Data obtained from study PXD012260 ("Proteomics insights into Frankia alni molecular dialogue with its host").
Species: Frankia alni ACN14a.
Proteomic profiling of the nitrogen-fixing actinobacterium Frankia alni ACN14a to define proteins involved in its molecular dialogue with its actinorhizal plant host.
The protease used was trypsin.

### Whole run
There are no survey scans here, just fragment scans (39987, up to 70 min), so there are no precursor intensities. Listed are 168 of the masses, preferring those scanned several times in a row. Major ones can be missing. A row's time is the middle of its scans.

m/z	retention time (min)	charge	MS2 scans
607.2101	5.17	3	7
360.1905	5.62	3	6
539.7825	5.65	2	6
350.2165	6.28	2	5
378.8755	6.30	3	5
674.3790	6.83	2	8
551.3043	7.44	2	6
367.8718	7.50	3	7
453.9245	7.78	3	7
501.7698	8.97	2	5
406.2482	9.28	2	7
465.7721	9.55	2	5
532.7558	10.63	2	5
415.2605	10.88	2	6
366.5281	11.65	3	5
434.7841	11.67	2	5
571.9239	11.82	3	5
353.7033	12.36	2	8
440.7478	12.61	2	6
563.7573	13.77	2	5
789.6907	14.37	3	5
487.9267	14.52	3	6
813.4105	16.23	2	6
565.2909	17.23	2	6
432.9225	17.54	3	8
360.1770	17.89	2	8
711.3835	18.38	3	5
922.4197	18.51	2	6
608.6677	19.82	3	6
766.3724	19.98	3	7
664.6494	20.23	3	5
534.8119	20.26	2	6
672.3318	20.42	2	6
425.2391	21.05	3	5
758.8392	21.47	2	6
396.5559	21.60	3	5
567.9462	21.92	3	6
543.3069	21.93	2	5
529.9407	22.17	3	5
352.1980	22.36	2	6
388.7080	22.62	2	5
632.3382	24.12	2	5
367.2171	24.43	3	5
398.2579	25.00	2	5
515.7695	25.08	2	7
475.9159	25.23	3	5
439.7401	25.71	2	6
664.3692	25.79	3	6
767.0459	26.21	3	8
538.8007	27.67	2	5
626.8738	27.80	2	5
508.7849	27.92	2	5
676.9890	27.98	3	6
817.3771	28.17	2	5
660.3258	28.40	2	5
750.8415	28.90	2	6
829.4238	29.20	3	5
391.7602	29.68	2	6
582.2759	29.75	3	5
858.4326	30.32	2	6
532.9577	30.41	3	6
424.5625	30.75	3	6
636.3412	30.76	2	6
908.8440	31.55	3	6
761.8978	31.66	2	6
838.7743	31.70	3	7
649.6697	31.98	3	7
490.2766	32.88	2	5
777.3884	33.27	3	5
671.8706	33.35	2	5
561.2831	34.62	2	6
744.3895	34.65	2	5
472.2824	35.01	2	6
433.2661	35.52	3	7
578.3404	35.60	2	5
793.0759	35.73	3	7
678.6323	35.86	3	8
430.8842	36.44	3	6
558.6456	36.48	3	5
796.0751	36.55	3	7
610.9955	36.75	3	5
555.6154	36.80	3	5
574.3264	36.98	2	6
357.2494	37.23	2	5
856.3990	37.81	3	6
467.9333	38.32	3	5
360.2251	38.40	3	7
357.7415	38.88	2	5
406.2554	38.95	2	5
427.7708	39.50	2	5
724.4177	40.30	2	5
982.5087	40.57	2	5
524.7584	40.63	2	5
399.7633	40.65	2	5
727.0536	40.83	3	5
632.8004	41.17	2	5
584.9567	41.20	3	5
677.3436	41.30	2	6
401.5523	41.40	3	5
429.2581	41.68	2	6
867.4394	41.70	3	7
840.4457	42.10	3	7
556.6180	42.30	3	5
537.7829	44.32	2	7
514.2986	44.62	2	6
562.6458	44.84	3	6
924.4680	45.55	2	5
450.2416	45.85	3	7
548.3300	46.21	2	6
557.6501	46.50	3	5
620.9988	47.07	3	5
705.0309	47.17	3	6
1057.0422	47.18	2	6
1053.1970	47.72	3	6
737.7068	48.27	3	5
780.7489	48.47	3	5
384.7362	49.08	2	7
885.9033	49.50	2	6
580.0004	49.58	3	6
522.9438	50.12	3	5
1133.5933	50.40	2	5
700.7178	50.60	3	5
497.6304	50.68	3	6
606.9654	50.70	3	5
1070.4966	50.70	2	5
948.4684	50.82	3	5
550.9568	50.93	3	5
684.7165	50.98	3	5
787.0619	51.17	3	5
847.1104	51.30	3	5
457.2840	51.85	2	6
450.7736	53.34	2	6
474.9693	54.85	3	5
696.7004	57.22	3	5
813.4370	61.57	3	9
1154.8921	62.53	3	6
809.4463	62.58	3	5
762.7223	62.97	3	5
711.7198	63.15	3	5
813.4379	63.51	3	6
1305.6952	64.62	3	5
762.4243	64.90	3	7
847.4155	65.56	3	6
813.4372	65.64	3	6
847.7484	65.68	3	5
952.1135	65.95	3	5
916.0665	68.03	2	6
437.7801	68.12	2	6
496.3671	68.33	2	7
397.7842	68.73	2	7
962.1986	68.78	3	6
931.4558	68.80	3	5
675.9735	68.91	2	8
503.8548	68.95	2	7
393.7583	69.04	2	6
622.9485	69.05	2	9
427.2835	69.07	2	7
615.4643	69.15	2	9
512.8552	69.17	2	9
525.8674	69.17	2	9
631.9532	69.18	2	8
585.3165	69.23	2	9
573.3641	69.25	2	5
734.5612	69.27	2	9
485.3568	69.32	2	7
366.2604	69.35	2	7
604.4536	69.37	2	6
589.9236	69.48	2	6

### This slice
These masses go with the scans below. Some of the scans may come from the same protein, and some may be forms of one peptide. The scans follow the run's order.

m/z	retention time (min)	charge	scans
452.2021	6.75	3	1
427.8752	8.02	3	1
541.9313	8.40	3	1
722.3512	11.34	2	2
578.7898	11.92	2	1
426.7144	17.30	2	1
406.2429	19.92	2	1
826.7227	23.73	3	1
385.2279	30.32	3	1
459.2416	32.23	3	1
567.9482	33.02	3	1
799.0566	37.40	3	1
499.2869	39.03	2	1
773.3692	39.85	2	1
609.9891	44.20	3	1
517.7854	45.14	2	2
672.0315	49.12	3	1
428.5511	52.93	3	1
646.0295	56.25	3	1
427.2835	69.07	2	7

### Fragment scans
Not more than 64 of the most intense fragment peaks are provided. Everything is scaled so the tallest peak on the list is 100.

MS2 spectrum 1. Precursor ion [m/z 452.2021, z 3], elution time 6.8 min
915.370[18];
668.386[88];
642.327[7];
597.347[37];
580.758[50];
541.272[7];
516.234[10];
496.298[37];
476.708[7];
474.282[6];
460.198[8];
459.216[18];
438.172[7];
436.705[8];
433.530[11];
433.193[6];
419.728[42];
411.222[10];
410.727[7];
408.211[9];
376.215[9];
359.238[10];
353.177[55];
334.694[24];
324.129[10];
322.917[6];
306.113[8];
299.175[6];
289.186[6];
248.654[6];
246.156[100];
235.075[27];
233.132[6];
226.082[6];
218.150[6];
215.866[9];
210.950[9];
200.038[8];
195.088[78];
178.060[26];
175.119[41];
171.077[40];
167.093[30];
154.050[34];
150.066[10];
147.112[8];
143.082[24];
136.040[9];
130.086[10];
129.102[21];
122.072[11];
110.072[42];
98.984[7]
Peak annotations: imm. H (110.072); a2 (167.093); y1 (175.119); b2 (195.088); y2 (246.156); b3 (324.129); y6++ (353.177); y11+++ (433.193); b4 (438.172); y8++ (459.216); DGMR internal (460.198); y9++ (516.234); y10++ (580.758)
Interpretation: GHENPDGMRDAR
Probability: 0.99
Protein: Phosphoserine phosphatase (serB, Q0RS21)

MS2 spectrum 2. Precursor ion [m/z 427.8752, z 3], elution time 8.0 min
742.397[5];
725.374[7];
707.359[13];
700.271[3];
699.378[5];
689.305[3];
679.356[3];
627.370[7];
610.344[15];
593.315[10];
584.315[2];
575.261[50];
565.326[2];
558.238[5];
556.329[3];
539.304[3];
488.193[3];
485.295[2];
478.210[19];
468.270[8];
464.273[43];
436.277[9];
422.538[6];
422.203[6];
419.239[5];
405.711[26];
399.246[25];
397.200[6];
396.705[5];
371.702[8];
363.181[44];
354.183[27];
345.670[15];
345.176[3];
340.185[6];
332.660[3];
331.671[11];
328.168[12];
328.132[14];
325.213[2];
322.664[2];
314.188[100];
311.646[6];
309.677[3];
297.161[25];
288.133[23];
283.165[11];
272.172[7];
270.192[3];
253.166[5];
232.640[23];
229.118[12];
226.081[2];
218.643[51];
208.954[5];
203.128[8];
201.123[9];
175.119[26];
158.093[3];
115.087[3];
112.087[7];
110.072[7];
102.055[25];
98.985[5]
Peak annotations: imm. E (102.055); imm. H (110.072); imm. R-NH3 (112.087); y1-NH3 (158.093); y1 (175.119); b4++ (232.640); b2-NH3 (253.166); b2 (270.192); y5++ (288.133); b5++ (297.161); b6-H2O++ (345.176); b6-NH3++ (345.670); b6++ (354.183); y3 (363.181); p-NH3+++ (422.203); p-NH3+++ M+1 (422.538); a4 (436.277); b4 (464.273); y4 (478.210); y5-NH3 (558.238); y5 (575.261); b5 (593.315); y6 (689.305); b6 (707.359)
Interpretation: LRGHENPDGMR
Probability: 0.99
Protein: Phosphoserine phosphatase (serB, Q0RS21)
Further peaks fit a co-eluting peptide: LDAAGRPR, charge 2, m/z 428.24; its peaks: b2 (229.118); y2 (272.172); y4 (485.295); y5 (556.329); b6 (584.315); y6 (627.370); y7 (742.397)

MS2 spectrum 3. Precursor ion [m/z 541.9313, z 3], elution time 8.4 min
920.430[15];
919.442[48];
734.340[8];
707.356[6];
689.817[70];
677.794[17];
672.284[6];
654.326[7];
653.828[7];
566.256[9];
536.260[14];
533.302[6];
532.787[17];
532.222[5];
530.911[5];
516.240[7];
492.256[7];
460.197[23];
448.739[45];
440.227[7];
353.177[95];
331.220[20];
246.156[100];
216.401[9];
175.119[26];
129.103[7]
Compared with scan 1, this peptide measures about 269.19 Da heavier. Shared peaks include that scan's y1, y2, y6++ and y9++. Shifted by that mass: that scan's b4 to 707.356 (b6 here).
Peak annotations: y1 (175.119); y2 (246.156); y6++ (353.177); DGMR internal (460.197); y9++ (516.240); p-NH3+++ (536.260); y12++ (677.794); b12++ (689.817); b6 (707.356); b8 (919.442)
Interpretation: LRGHENPDGMRDAR
Probability: 0.90
Protein: Phosphoserine phosphatase (serB, Q0RS21)

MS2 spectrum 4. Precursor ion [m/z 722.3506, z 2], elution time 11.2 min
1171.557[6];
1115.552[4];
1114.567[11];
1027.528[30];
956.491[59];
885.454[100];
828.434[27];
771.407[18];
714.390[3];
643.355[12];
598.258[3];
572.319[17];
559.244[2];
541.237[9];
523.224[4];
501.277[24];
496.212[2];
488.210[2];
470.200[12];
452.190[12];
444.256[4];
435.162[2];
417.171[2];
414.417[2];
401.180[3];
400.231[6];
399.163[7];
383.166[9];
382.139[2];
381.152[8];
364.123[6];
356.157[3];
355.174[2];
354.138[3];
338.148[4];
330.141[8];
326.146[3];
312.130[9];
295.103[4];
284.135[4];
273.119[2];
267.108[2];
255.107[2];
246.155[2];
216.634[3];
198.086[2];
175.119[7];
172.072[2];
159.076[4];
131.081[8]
Peak annotations: a2 (131.081); b2 (159.076); GGG internal (172.072); y1 (175.119); b3-H2O (198.086); y2 (246.155); b4-H2O (255.107); b4 (273.119); b5-H2O (312.130); b5 (330.141); b6-H2O (399.163); b6 (417.171); y4 (444.256); b7-H2O (470.200); b7 (488.210); y5 (501.277); b8-H2O (541.237); b8 (559.244); y6 (572.319); b9-H2O (598.258); y7 (643.355); y8 (714.390); y9 (771.407); y10 (828.434); y11 (885.454); y12 (956.491); y13 (1027.528); y14 (1114.567)
Interpretation: SAGGGSAAGGGAAAGPTAR
Probability: 0.99
Protein: Adenosine deaminase (FRAAL1027, Q0RRX3)

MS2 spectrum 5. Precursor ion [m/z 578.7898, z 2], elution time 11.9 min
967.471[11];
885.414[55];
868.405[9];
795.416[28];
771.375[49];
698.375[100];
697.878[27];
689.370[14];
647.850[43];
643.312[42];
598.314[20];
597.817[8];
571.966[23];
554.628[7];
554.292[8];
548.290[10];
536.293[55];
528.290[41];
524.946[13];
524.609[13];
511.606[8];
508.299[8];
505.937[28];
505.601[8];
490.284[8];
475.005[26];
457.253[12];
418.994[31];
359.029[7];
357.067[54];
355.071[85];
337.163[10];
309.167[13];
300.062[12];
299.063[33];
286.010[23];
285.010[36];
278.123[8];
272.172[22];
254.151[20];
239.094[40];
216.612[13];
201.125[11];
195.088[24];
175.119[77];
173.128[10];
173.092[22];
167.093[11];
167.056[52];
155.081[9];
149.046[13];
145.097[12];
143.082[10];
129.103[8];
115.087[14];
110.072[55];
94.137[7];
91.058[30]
Peak annotations: a2 (145.097); b2-H2O (155.081); b2 (173.092); y1 (175.119); b3-H2O (254.151); y2 (272.172); y4 (457.253); y5 (528.290); y6 (643.312); y8 (771.375); b10 (885.414)
Interpretation: ATVNGADAGQPR
Probability: 0.99
Protein: Alpha-(1->3)-arabinofuranosyltransferase N-terminal GT-C domain-containing protein (FRAAL1772, Q0RPV5)

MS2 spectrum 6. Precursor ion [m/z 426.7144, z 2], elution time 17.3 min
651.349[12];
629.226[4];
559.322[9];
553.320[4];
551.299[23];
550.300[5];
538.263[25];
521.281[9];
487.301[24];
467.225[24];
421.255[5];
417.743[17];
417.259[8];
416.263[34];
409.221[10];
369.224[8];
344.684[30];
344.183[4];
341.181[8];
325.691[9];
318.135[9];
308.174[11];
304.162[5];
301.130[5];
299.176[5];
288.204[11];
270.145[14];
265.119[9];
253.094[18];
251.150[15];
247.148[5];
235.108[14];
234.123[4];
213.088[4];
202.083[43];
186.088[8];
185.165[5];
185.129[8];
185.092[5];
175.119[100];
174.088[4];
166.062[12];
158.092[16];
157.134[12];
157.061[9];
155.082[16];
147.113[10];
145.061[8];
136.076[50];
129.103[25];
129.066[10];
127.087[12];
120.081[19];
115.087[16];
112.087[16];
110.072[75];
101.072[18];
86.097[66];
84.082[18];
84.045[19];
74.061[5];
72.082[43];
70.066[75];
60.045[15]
Peak annotations: a1 (60.045); imm. E-H2O (84.045); imm. L/I (86.097); imm. R-NH3 (112.087); imm. Y (136.076); y1-NH3 (158.092); a2 (174.088); y1 (175.119); b2 (202.083); y2 (304.162); y3 (467.225); y4 (538.263); y5 (651.349)
Interpretation: SNLAYER
Probability: 0.99
Protein: Alpha-(1->3)-arabinofuranosyltransferase N-terminal GT-C domain-containing protein (FRAAL1772, Q0RPV5)
Further peaks fit a co-eluting peptide: LHGGGVSGQAGALR, charge 3, m/z 427.23; its peaks: b2 (251.150); y2 (288.204); b3 (308.174); y4 (416.263); y5 (487.301); b6 (521.281)

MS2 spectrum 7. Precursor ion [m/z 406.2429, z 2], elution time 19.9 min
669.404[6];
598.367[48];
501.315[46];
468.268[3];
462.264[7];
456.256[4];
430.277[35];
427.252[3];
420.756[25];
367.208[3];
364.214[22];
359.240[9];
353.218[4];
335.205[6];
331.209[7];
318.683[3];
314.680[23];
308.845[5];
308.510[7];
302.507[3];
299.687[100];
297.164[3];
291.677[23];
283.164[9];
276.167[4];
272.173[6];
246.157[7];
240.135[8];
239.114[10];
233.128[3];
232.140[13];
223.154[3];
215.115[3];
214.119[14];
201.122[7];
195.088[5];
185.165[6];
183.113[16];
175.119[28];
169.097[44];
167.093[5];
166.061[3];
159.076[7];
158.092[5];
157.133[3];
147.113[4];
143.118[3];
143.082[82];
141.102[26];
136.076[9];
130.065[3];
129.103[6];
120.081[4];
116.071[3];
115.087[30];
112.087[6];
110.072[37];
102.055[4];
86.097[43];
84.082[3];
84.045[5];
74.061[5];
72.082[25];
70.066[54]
Peak annotations: imm. P (70.066); imm. L/I (86.097); imm. R-NH3 (112.087); a2 (115.087); AP-CO internal (141.102); b2 (143.082); y1-NH3 (158.092); AP internal (169.097); y1 (175.119); b3 (214.119); AAP internal (240.135); y2 (246.157); y6++ (299.687); y7++ (335.205); PAAL internal (353.218); y3 (359.240); y4 (430.277); y5 (501.315); y6 (598.367); y7 (669.404)
Interpretation: AAAPAALAR
Probability: 0.99
Protein: Adenosine deaminase (FRAAL1027, Q0RRX3)

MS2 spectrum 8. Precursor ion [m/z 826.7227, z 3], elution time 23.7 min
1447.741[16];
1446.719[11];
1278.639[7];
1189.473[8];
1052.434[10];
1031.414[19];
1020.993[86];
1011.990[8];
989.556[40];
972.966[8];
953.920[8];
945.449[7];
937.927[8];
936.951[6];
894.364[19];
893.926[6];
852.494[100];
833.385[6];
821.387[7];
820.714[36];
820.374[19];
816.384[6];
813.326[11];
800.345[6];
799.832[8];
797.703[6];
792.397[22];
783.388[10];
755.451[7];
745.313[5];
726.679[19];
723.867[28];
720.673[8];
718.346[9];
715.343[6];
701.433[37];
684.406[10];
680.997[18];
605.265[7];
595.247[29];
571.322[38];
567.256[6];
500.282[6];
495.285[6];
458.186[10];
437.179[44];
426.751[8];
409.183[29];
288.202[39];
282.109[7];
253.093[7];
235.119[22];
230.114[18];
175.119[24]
Peak annotations: none
Interpretation: unidentified

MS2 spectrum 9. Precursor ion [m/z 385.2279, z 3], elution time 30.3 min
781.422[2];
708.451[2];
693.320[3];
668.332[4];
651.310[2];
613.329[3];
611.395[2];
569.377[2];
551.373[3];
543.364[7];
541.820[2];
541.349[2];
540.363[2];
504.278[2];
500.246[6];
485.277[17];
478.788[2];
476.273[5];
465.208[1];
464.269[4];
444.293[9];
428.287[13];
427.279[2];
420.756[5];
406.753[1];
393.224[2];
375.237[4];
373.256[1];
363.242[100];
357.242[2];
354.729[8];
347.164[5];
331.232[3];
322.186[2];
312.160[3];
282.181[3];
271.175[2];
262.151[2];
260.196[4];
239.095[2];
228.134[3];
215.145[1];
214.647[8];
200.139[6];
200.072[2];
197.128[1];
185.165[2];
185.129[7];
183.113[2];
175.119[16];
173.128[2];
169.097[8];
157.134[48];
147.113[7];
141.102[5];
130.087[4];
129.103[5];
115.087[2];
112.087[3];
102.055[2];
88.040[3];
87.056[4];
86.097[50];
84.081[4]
Peak annotations: imm. L/I (86.097); imm. D (88.040); imm. E (102.055); imm. R-NH3 (112.087); PA-CO internal (141.102); a2 (157.134); PA internal (169.097); y1 (175.119); b2 (185.129); PAL internal (282.181); y6-NH3++ (354.729); y6++ (363.242); y7++ (420.756); y3-NH3 (427.279); y8-H2O++ (476.273); y8++ (485.277); y4-NH3 (540.363); y9++ (541.820); y5-NH3 (611.395); y6-NH3 (708.451)
Interpretation: AIEDPALLRR
Probability: 0.99
Protein: Adenosine deaminase (FRAAL1027, Q0RRX3)

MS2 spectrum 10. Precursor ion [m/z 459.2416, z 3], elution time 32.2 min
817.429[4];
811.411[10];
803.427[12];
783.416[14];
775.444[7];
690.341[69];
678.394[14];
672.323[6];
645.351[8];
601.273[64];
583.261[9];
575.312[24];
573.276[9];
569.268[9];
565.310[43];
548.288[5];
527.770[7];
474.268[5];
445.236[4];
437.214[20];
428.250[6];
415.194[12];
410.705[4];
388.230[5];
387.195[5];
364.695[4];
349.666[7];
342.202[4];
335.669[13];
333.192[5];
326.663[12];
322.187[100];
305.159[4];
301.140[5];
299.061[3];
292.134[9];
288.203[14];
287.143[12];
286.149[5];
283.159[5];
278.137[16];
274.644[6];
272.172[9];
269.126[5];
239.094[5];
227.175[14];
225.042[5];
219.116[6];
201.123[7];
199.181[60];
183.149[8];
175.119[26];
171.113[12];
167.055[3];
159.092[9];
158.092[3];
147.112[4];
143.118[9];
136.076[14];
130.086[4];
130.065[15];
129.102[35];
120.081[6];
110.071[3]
Peak annotations: imm. F (120.081); y1-NH3 (158.092); imm. W (159.092); y1 (175.119); b2-NH3 (269.126); y4-NH3++ (274.644); y4++ (283.159); b2 (286.149); b4-H2O++ (292.134); b4++ (301.140); y2-NH3 (305.159); y2 (322.187); b5++ (349.666); a3 (387.195); y6++ (388.230); b3 (415.194); y3 (437.214); b8++ (527.770); y4-NH3 (548.288); y4 (565.310); a4 (573.276); b4-H2O (583.261); b4 (601.273); y5 (678.394); y6 (775.444); a6 (783.416); b6 (811.411)
Interpretation: EREWPIKDFR
Probability: 0.99
Protein: Phosphoserine phosphatase (serB, Q0RS21)

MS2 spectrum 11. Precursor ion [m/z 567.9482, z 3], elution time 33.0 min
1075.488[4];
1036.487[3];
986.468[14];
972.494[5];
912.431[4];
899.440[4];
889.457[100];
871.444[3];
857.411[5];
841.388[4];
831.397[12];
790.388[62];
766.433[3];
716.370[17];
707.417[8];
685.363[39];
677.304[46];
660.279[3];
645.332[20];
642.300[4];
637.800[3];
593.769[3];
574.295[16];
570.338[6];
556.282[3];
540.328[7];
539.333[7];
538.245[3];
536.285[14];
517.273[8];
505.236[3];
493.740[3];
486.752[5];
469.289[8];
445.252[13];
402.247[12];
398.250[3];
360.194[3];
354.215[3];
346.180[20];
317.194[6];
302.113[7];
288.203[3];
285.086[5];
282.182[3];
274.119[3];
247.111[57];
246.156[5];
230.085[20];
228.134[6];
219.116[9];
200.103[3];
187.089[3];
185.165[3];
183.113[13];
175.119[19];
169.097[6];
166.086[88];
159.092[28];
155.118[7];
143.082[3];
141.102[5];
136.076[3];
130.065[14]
Peak annotations: imm. W (159.092); y1 (175.119); GAA internal (200.103); y2 (246.156); y3 (317.194); b4 (398.250); y4 (445.252); b5 (469.289); b9++ (493.740); y5-H2O (556.282); b6 (570.338); y5 (574.295); y6 (645.332); b7 (685.363); y7 (716.370); y8 (831.397); b8 (871.444); b9 (986.468)
Interpretation: RLGAATDWDAAEQAAR
Probability: 0.99
Protein: Adenosine deaminase (FRAAL1027, Q0RRX3)
Further peaks fit a co-eluting peptide: VM(ox)VIC(cam)DNLR, charge 2, m/z 568.28; its peaks: b2 (247.111); y2 (288.203); b3 (346.180); y3 (402.247); y4 (517.273); y5 (677.304); y6 (790.388); y7 (889.457); y8 (1036.487)

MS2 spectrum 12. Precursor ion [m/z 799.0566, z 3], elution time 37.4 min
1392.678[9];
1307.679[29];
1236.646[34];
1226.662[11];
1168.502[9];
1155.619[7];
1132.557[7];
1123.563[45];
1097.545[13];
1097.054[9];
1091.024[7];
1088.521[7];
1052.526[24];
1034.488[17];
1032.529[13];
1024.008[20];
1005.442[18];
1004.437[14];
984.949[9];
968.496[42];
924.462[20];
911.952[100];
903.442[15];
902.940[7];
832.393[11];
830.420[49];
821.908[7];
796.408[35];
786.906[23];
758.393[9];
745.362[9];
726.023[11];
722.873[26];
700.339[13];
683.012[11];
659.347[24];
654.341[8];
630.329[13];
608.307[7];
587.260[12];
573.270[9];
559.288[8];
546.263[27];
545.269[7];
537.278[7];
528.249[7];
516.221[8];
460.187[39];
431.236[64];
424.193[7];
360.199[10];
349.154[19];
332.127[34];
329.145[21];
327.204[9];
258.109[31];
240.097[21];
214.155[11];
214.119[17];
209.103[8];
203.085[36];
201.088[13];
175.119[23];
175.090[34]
Peak annotations: a2 (175.090); y1 (175.119); AE internal (201.088); b2 (203.085); AH internal (209.103); EQ-H2O internal (240.097); EQ internal (258.109); AEQ internal (329.145); b3 (332.127); y3 (360.199); y4 (431.236); b4 (460.187); y5-H2O (528.249); y5 (546.263); b5 (573.270); y12++ (654.341); y6 (659.347); y13++ (722.873); y14++ (758.393); y15++ (786.906); y7 (796.408); y16-NH3++ (821.908); y16++ (830.420); y17-H2O++ (902.940); y17-NH3++ (903.442); y17++ (911.952); y8 (924.462); y18++ (968.496); y19-NH3++ (1024.008); y19++ (1032.529); y9 (1052.526); y20-NH3++ (1088.521); y20++ (1097.054); y10 (1123.563); y21++ (1132.557); y11 (1236.646); y12 (1307.679)
Interpretation: MAEQIYSGAHALAQQHLDAGQR
Probability: 0.99
Protein: Phosphoserine phosphatase (serB, Q0RS21)

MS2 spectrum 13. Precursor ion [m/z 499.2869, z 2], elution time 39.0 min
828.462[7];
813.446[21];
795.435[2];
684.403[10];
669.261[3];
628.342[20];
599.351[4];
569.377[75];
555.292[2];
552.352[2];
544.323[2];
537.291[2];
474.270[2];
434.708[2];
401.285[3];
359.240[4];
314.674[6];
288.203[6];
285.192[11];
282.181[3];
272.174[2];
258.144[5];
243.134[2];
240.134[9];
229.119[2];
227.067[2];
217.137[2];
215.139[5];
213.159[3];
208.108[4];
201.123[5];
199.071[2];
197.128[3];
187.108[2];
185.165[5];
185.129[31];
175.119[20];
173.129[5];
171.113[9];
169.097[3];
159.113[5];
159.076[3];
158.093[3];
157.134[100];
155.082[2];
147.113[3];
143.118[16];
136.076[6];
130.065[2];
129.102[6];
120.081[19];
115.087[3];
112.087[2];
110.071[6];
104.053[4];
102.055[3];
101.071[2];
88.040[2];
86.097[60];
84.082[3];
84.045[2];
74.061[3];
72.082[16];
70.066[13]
Compared with scan 9, the neutral mass is about 156.10 Da lighter. Recurring here: that scan's b2 and y1. Moved by the same mass, divided by the ion's charge: that scan's y6++ to 285.192 (y5++ here).
Peak annotations: imm. P (70.066); imm. E-H2O (84.045); imm. L/I (86.097); imm. D (88.040); imm. E (102.055); imm. R-NH3 (112.087); a2 (157.134); y1-NH3 (158.093); PA internal (169.097); y1 (175.119); b2 (185.129); IE-CO internal (215.139); IE internal (243.134); PAL internal (282.181); y5++ (285.192); y2 (288.203); y3 (401.285); y5-NH3 (552.352); y5 (569.377); y6 (684.403); y7-H2O (795.435); y7 (813.446)
Interpretation: AIEDPALLR
Probability: 0.99
Protein: Adenosine deaminase (FRAAL1027, Q0RRX3)
Further peaks fit a co-eluting peptide: AVSLPGDLAR, charge 2, m/z 499.79; its peaks: b2 (171.113); b3 (258.144); y3 (359.240); y4 (474.270); y6 (628.342); y8 (828.462)

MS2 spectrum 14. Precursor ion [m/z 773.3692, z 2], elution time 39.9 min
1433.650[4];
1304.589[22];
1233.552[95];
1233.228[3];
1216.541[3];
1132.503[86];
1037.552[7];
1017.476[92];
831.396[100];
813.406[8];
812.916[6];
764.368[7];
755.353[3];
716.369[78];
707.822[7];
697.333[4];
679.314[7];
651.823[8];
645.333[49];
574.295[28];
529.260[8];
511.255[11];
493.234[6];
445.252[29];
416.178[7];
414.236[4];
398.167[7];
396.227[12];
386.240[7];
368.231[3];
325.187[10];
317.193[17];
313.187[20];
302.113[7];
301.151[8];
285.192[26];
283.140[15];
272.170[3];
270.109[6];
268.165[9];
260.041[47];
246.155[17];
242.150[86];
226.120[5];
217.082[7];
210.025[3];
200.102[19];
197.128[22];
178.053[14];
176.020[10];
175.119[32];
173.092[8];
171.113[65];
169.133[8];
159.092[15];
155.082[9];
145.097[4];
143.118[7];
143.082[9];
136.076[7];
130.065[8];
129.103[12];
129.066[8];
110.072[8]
Compared with scan 11, the neutral mass is about 156.10 Da lighter. Recurring here: scan 11's y1, y2, y3, y4, y5, y6, y7 and y8. Shifted by that mass: that scan's b4 to 242.150 (b3 here), b5 to 313.187 (b4 here), b6 to 414.236 (b5 here), b7 to 529.260 (b6 here).
Peak annotations: GA internal (129.066); AA internal (143.082); a2 (143.118); AT-CO internal (145.097); AT-H2O internal (155.082); imm. W (159.092); b2 (171.113); AT internal (173.092); y1 (175.119); QA internal (200.102); TD internal (217.082); b3 (242.150); y2 (246.155); a4 (285.192); GAAT internal (301.151); DW internal (302.113); b4 (313.187); y3 (317.193); a5 (386.240); b5-H2O (396.227); b5 (414.236); y4 (445.252); b6-H2O (511.255); b6 (529.260); y5 (574.295); y6 (645.333); y13-H2O++ (679.314); b7-H2O (697.333); y14-H2O++ (707.822); y7 (716.369); p-H2O++ (764.368); y8 (831.396); y9 (1017.476); y10 (1132.503); y11 (1233.552); y12 (1304.589)
Interpretation: LGAATDWDAAEQAAR
Probability: 0.99
Protein: Adenosine deaminase (FRAAL1027, Q0RRX3)

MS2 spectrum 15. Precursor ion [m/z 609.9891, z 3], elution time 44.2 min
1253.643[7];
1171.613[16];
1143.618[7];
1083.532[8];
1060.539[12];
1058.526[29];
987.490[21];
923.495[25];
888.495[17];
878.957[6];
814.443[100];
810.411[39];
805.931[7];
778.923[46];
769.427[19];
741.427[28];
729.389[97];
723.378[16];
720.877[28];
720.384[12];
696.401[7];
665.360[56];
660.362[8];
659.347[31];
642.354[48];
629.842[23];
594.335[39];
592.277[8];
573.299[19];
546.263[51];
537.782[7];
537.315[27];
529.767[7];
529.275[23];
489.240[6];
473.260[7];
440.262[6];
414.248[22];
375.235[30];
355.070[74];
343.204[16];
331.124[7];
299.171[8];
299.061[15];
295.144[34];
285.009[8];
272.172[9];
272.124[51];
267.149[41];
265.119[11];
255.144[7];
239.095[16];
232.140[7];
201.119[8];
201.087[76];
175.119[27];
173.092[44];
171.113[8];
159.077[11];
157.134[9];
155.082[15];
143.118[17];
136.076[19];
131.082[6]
Peak annotations: AV-CO internal (143.118); AV internal (171.113); a2 (173.092); y1 (175.119); b2 (201.087); b3 (272.124); AVQ internal (299.171); y3 (375.235); y8++ (473.260); y9++ (537.782); y10++ (573.299); y11++ (629.842); y6-H2O (642.354); y6 (660.362); y12++ (665.360); y13-H2O++ (720.384); y13-NH3++ (720.877); y13++ (729.389); y14++ (778.923); y15-NH3++ (805.931); y15++ (814.443); y16++ (878.957)
Interpretation: AEAVQALAEREGLDLSR
Probability: 0.99
Protein: Phosphoserine phosphatase (serB, Q0RS21)

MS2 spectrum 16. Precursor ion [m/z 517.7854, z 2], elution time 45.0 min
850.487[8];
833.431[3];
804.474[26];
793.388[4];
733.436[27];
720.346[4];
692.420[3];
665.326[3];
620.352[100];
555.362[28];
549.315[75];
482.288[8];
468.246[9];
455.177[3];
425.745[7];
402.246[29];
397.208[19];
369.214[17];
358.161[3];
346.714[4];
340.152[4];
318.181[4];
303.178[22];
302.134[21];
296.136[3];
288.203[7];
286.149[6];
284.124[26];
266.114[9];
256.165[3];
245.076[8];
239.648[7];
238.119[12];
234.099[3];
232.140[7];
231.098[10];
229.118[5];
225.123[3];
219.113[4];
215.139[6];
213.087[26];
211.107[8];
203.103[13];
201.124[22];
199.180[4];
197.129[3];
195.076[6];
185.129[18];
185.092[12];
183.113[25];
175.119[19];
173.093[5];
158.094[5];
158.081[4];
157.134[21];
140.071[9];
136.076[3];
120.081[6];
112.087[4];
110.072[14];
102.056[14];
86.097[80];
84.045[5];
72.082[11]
Peak annotations: imm. V (72.082); imm. E-H2O (84.045); imm. L/I (86.097); a1 (102.056); imm. R-NH3 (112.087); imm. F (120.081); AL-CO internal (157.134); y1-NH3 (158.094); TA internal (173.093); y1 (175.119); AL internal (185.129); a2 (203.103); b2-H2O (213.087); AF internal (219.113); b2 (231.098); y2 (232.140); ALA internal (256.165); b3-H2O (284.124); y3-NH3 (286.149); b3 (302.134); y3 (303.178); AFV internal (318.181); b4-H2O (397.208); y4 (402.246); b5-H2O (468.246); y5 (549.315); y6 (620.352); y7 (733.436); y8 (804.474)
Interpretation: ETALAFVAGR
Probability: 0.99
Protein: Phosphoserine phosphatase (serB, Q0RS21)

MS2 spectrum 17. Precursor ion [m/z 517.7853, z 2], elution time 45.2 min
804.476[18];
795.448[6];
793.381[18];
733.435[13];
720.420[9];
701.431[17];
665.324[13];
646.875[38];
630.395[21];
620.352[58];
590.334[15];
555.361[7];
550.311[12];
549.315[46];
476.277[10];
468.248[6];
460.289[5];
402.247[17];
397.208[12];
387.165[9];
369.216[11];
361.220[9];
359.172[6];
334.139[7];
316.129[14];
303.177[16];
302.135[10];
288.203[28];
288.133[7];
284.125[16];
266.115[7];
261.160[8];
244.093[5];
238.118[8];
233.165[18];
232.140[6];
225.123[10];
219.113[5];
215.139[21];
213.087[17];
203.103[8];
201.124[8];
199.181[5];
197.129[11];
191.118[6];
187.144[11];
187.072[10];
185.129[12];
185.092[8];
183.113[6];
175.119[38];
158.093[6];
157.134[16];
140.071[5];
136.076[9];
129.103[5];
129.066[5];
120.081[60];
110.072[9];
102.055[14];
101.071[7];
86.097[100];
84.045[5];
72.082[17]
Same precursor as scan 16 and at about the same time. The peaks in common include scan 16's y1, y2, y3, y4, y5, y6, y7 and y8.
Peak annotations: imm. V (72.082); imm. E-H2O (84.045); imm. L/I (86.097); AG-CO internal (101.071); a1 (102.055); imm. F (120.081); AG internal (129.066); AL-CO internal (157.134); y1-NH3 (158.093); y1 (175.119); AL internal (185.129); AF-CO internal (191.118); a2 (203.103); b2-H2O (213.087); AF internal (219.113); y2 (232.140); b3-H2O (284.125); b3 (302.135); y3 (303.177); b4-H2O (397.208); y4 (402.247); b5-H2O (468.248); y5 (549.315); y6 (620.352); y7 (733.435); y8 (804.476)
Interpretation: ETALAFVAGR
Probability: 0.99
Protein: Phosphoserine phosphatase (serB, Q0RS21)

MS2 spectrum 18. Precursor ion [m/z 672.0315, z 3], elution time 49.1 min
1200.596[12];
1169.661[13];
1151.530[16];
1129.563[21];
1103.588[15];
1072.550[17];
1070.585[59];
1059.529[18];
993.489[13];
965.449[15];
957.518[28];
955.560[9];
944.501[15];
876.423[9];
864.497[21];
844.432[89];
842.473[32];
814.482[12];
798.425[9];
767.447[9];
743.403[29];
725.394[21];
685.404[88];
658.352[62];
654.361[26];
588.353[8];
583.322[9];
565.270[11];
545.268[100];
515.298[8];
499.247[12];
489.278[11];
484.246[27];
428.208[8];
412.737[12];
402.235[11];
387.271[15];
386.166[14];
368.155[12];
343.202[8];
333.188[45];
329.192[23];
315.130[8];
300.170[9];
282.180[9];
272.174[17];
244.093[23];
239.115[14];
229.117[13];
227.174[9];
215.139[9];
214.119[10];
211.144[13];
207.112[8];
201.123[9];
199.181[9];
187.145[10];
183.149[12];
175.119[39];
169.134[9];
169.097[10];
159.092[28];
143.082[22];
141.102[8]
Peak annotations: y1 (175.119); y6++ (343.202); b8-H2O++ (412.737); y4 (489.278); y5 (588.353); y6 (685.404); b7-H2O (725.394); b7 (743.403); a8 (814.482); b8 (842.473); y8 (944.501); b9 (955.560); y9 (1059.529); b10 (1070.585); b11 (1169.661)
Interpretation: RLVDTGTVLDVC(cam)PVSNLR
Probability: 0.99
Protein: Adenosine deaminase (FRAAL1027, Q0RRX3)

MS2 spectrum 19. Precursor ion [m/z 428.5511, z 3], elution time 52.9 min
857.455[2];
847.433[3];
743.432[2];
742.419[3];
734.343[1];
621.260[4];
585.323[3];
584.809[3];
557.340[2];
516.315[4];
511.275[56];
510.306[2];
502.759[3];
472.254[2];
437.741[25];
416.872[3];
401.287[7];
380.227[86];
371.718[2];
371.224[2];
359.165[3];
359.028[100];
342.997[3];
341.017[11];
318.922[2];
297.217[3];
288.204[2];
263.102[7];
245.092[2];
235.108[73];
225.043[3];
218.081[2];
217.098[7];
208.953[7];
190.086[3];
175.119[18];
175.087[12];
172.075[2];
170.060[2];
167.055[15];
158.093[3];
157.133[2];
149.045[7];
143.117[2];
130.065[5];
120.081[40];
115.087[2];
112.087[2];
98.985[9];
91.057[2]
Peak annotations: imm. R-NH3 (112.087); imm. F (120.081); y1-NH3 (158.093); y1 (175.119); a2 (235.108); b2-H2O (245.092); b2 (263.102); y2 (288.204); DSR internal (359.165); y6-H2O++ (371.224); y6-NH3++ (371.718); y6++ (380.227); y3 (401.287); y7++ (437.741); SRDL internal (472.254); y8-NH3++ (502.759); y8++ (511.275); y4 (516.315); y9++ (584.809); y6-NH3 (742.419); y7-NH3 (857.455)
Interpretation: DFFDSRDLLR
Probability: 0.99
Protein: Phosphoserine phosphatase (serB, Q0RS21)

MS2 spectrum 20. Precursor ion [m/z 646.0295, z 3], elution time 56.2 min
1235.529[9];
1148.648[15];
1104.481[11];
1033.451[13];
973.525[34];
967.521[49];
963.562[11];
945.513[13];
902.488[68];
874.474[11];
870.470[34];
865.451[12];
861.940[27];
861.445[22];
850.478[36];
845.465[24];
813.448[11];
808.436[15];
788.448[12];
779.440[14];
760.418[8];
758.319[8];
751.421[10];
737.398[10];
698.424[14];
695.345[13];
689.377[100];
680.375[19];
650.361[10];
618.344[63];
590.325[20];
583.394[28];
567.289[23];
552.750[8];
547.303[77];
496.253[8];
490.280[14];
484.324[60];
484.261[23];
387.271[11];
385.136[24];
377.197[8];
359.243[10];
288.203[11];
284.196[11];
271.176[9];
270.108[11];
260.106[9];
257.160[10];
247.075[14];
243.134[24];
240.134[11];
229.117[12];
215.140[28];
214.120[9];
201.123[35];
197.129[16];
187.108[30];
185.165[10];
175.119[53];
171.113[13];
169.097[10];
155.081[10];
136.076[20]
Peak annotations: PA internal (169.097); b2 (171.113); y1 (175.119); AAA internal (214.120); PAA internal (240.134); AGM internal (260.106); y2-NH3 (271.176); b3 (284.196); y2 (288.203); y3 (359.243); y4 (490.280); y5 (547.303); y6 (618.344); y7 (689.377); b10 (779.440); y8 (788.448); y9 (845.465); b11 (850.478); y10 (902.488); b12 (963.562); y11 (973.525); b15 (1148.648)
Interpretation: IGIPAAAGAGALAGGVAAGMALR
Probability: 0.99
Protein: Phosphoserine phosphatase (serB, Q0RS21)
Further peaks fit a co-eluting peptide: ELLSSYEFPGDDVPVIR, charge 3, m/z 646.00; its peaks: b2 (243.134); y3 (387.271); y4 (484.324); y5 (583.394); y6 (698.424); y7 (813.448); y8 (870.470); y9 (967.521)

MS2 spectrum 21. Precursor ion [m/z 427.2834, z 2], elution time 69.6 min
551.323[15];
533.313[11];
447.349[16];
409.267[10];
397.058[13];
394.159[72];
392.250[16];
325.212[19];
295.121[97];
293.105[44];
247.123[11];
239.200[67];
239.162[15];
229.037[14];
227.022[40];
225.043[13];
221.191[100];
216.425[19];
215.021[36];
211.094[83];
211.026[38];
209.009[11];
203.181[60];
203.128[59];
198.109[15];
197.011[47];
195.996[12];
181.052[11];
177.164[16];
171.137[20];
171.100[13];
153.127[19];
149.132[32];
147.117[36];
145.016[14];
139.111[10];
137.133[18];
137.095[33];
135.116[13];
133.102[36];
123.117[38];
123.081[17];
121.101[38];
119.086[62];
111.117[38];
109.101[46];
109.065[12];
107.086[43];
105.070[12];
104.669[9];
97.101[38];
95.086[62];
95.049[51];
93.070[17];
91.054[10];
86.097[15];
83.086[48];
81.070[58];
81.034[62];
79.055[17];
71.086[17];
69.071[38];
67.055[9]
Peak annotations: none
Interpretation: not identified

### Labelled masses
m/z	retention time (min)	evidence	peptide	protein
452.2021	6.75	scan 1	GHENPDGMRDAR	serB
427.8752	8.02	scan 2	LRGHENPDGMR	serB
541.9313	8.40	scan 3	LRGHENPDGMRDAR	serB
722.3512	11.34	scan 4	SAGGGSAAGGGAAAGPTAR	Adenosine deaminase (Q0RRX3)
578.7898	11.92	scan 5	ATVNGADAGQPR	Alpha-(1->3)-arabinofuranosyltransferase N-terminal GT-C domain-containing protein (Q0RPV5)
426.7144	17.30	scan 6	SNLAYER	Alpha-(1->3)-arabinofuranosyltransferase N-terminal GT-C domain-containing protein (Q0RPV5)
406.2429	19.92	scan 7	AAAPAALAR	Adenosine deaminase (Q0RRX3)
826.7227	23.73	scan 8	unknown	-
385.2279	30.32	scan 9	AIEDPALLRR	Adenosine deaminase (Q0RRX3)
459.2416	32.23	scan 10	EREWPIKDFR	serB
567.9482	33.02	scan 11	RLGAATDWDAAEQAAR	Adenosine deaminase (Q0RRX3)
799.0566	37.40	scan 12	MAEQIYSGAHALAQQHLDAGQR	serB
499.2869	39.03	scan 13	AIEDPALLR	Adenosine deaminase (Q0RRX3)
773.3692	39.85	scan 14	LGAATDWDAAEQAAR	Adenosine deaminase (Q0RRX3)
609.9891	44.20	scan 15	AEAVQALAEREGLDLSR	serB
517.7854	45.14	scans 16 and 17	ETALAFVAGR	serB
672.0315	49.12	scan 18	RLVDTGTVLDVC(cam)PVSNLR	Adenosine deaminase (Q0RRX3)
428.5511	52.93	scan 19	DFFDSRDLLR	serB
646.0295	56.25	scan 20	IGIPAAAGAGALAGGVAAGMALR	serB
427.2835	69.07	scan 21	unknown	-

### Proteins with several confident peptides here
- Scans 1, 2, 3, 10, 12, 15, 16, 17, 19 and 20: 9 peptides of Phosphoserine phosphatase (serB, Q0RS21). These scans cover residues 44-53, 63-86, 103-124, 175-191, 226-235 and 243-265 of its 271 residues.
- Scans 4, 7, 9, 11, 13, 14 and 18: 7 peptides of Adenosine deaminase (FRAAL1027, Q0RRX3). These scans cover residues 236-262, 335-359 and 374-392 of its 402 residues.
- Scans 5 and 6: 2 peptides of Alpha-(1->3)-arabinofuranosyltransferase N-terminal GT-C domain-containing protein (FRAAL1772, Q0RPV5). These scans cover residues 632-638 and 1390-1401 of its 1620 residues.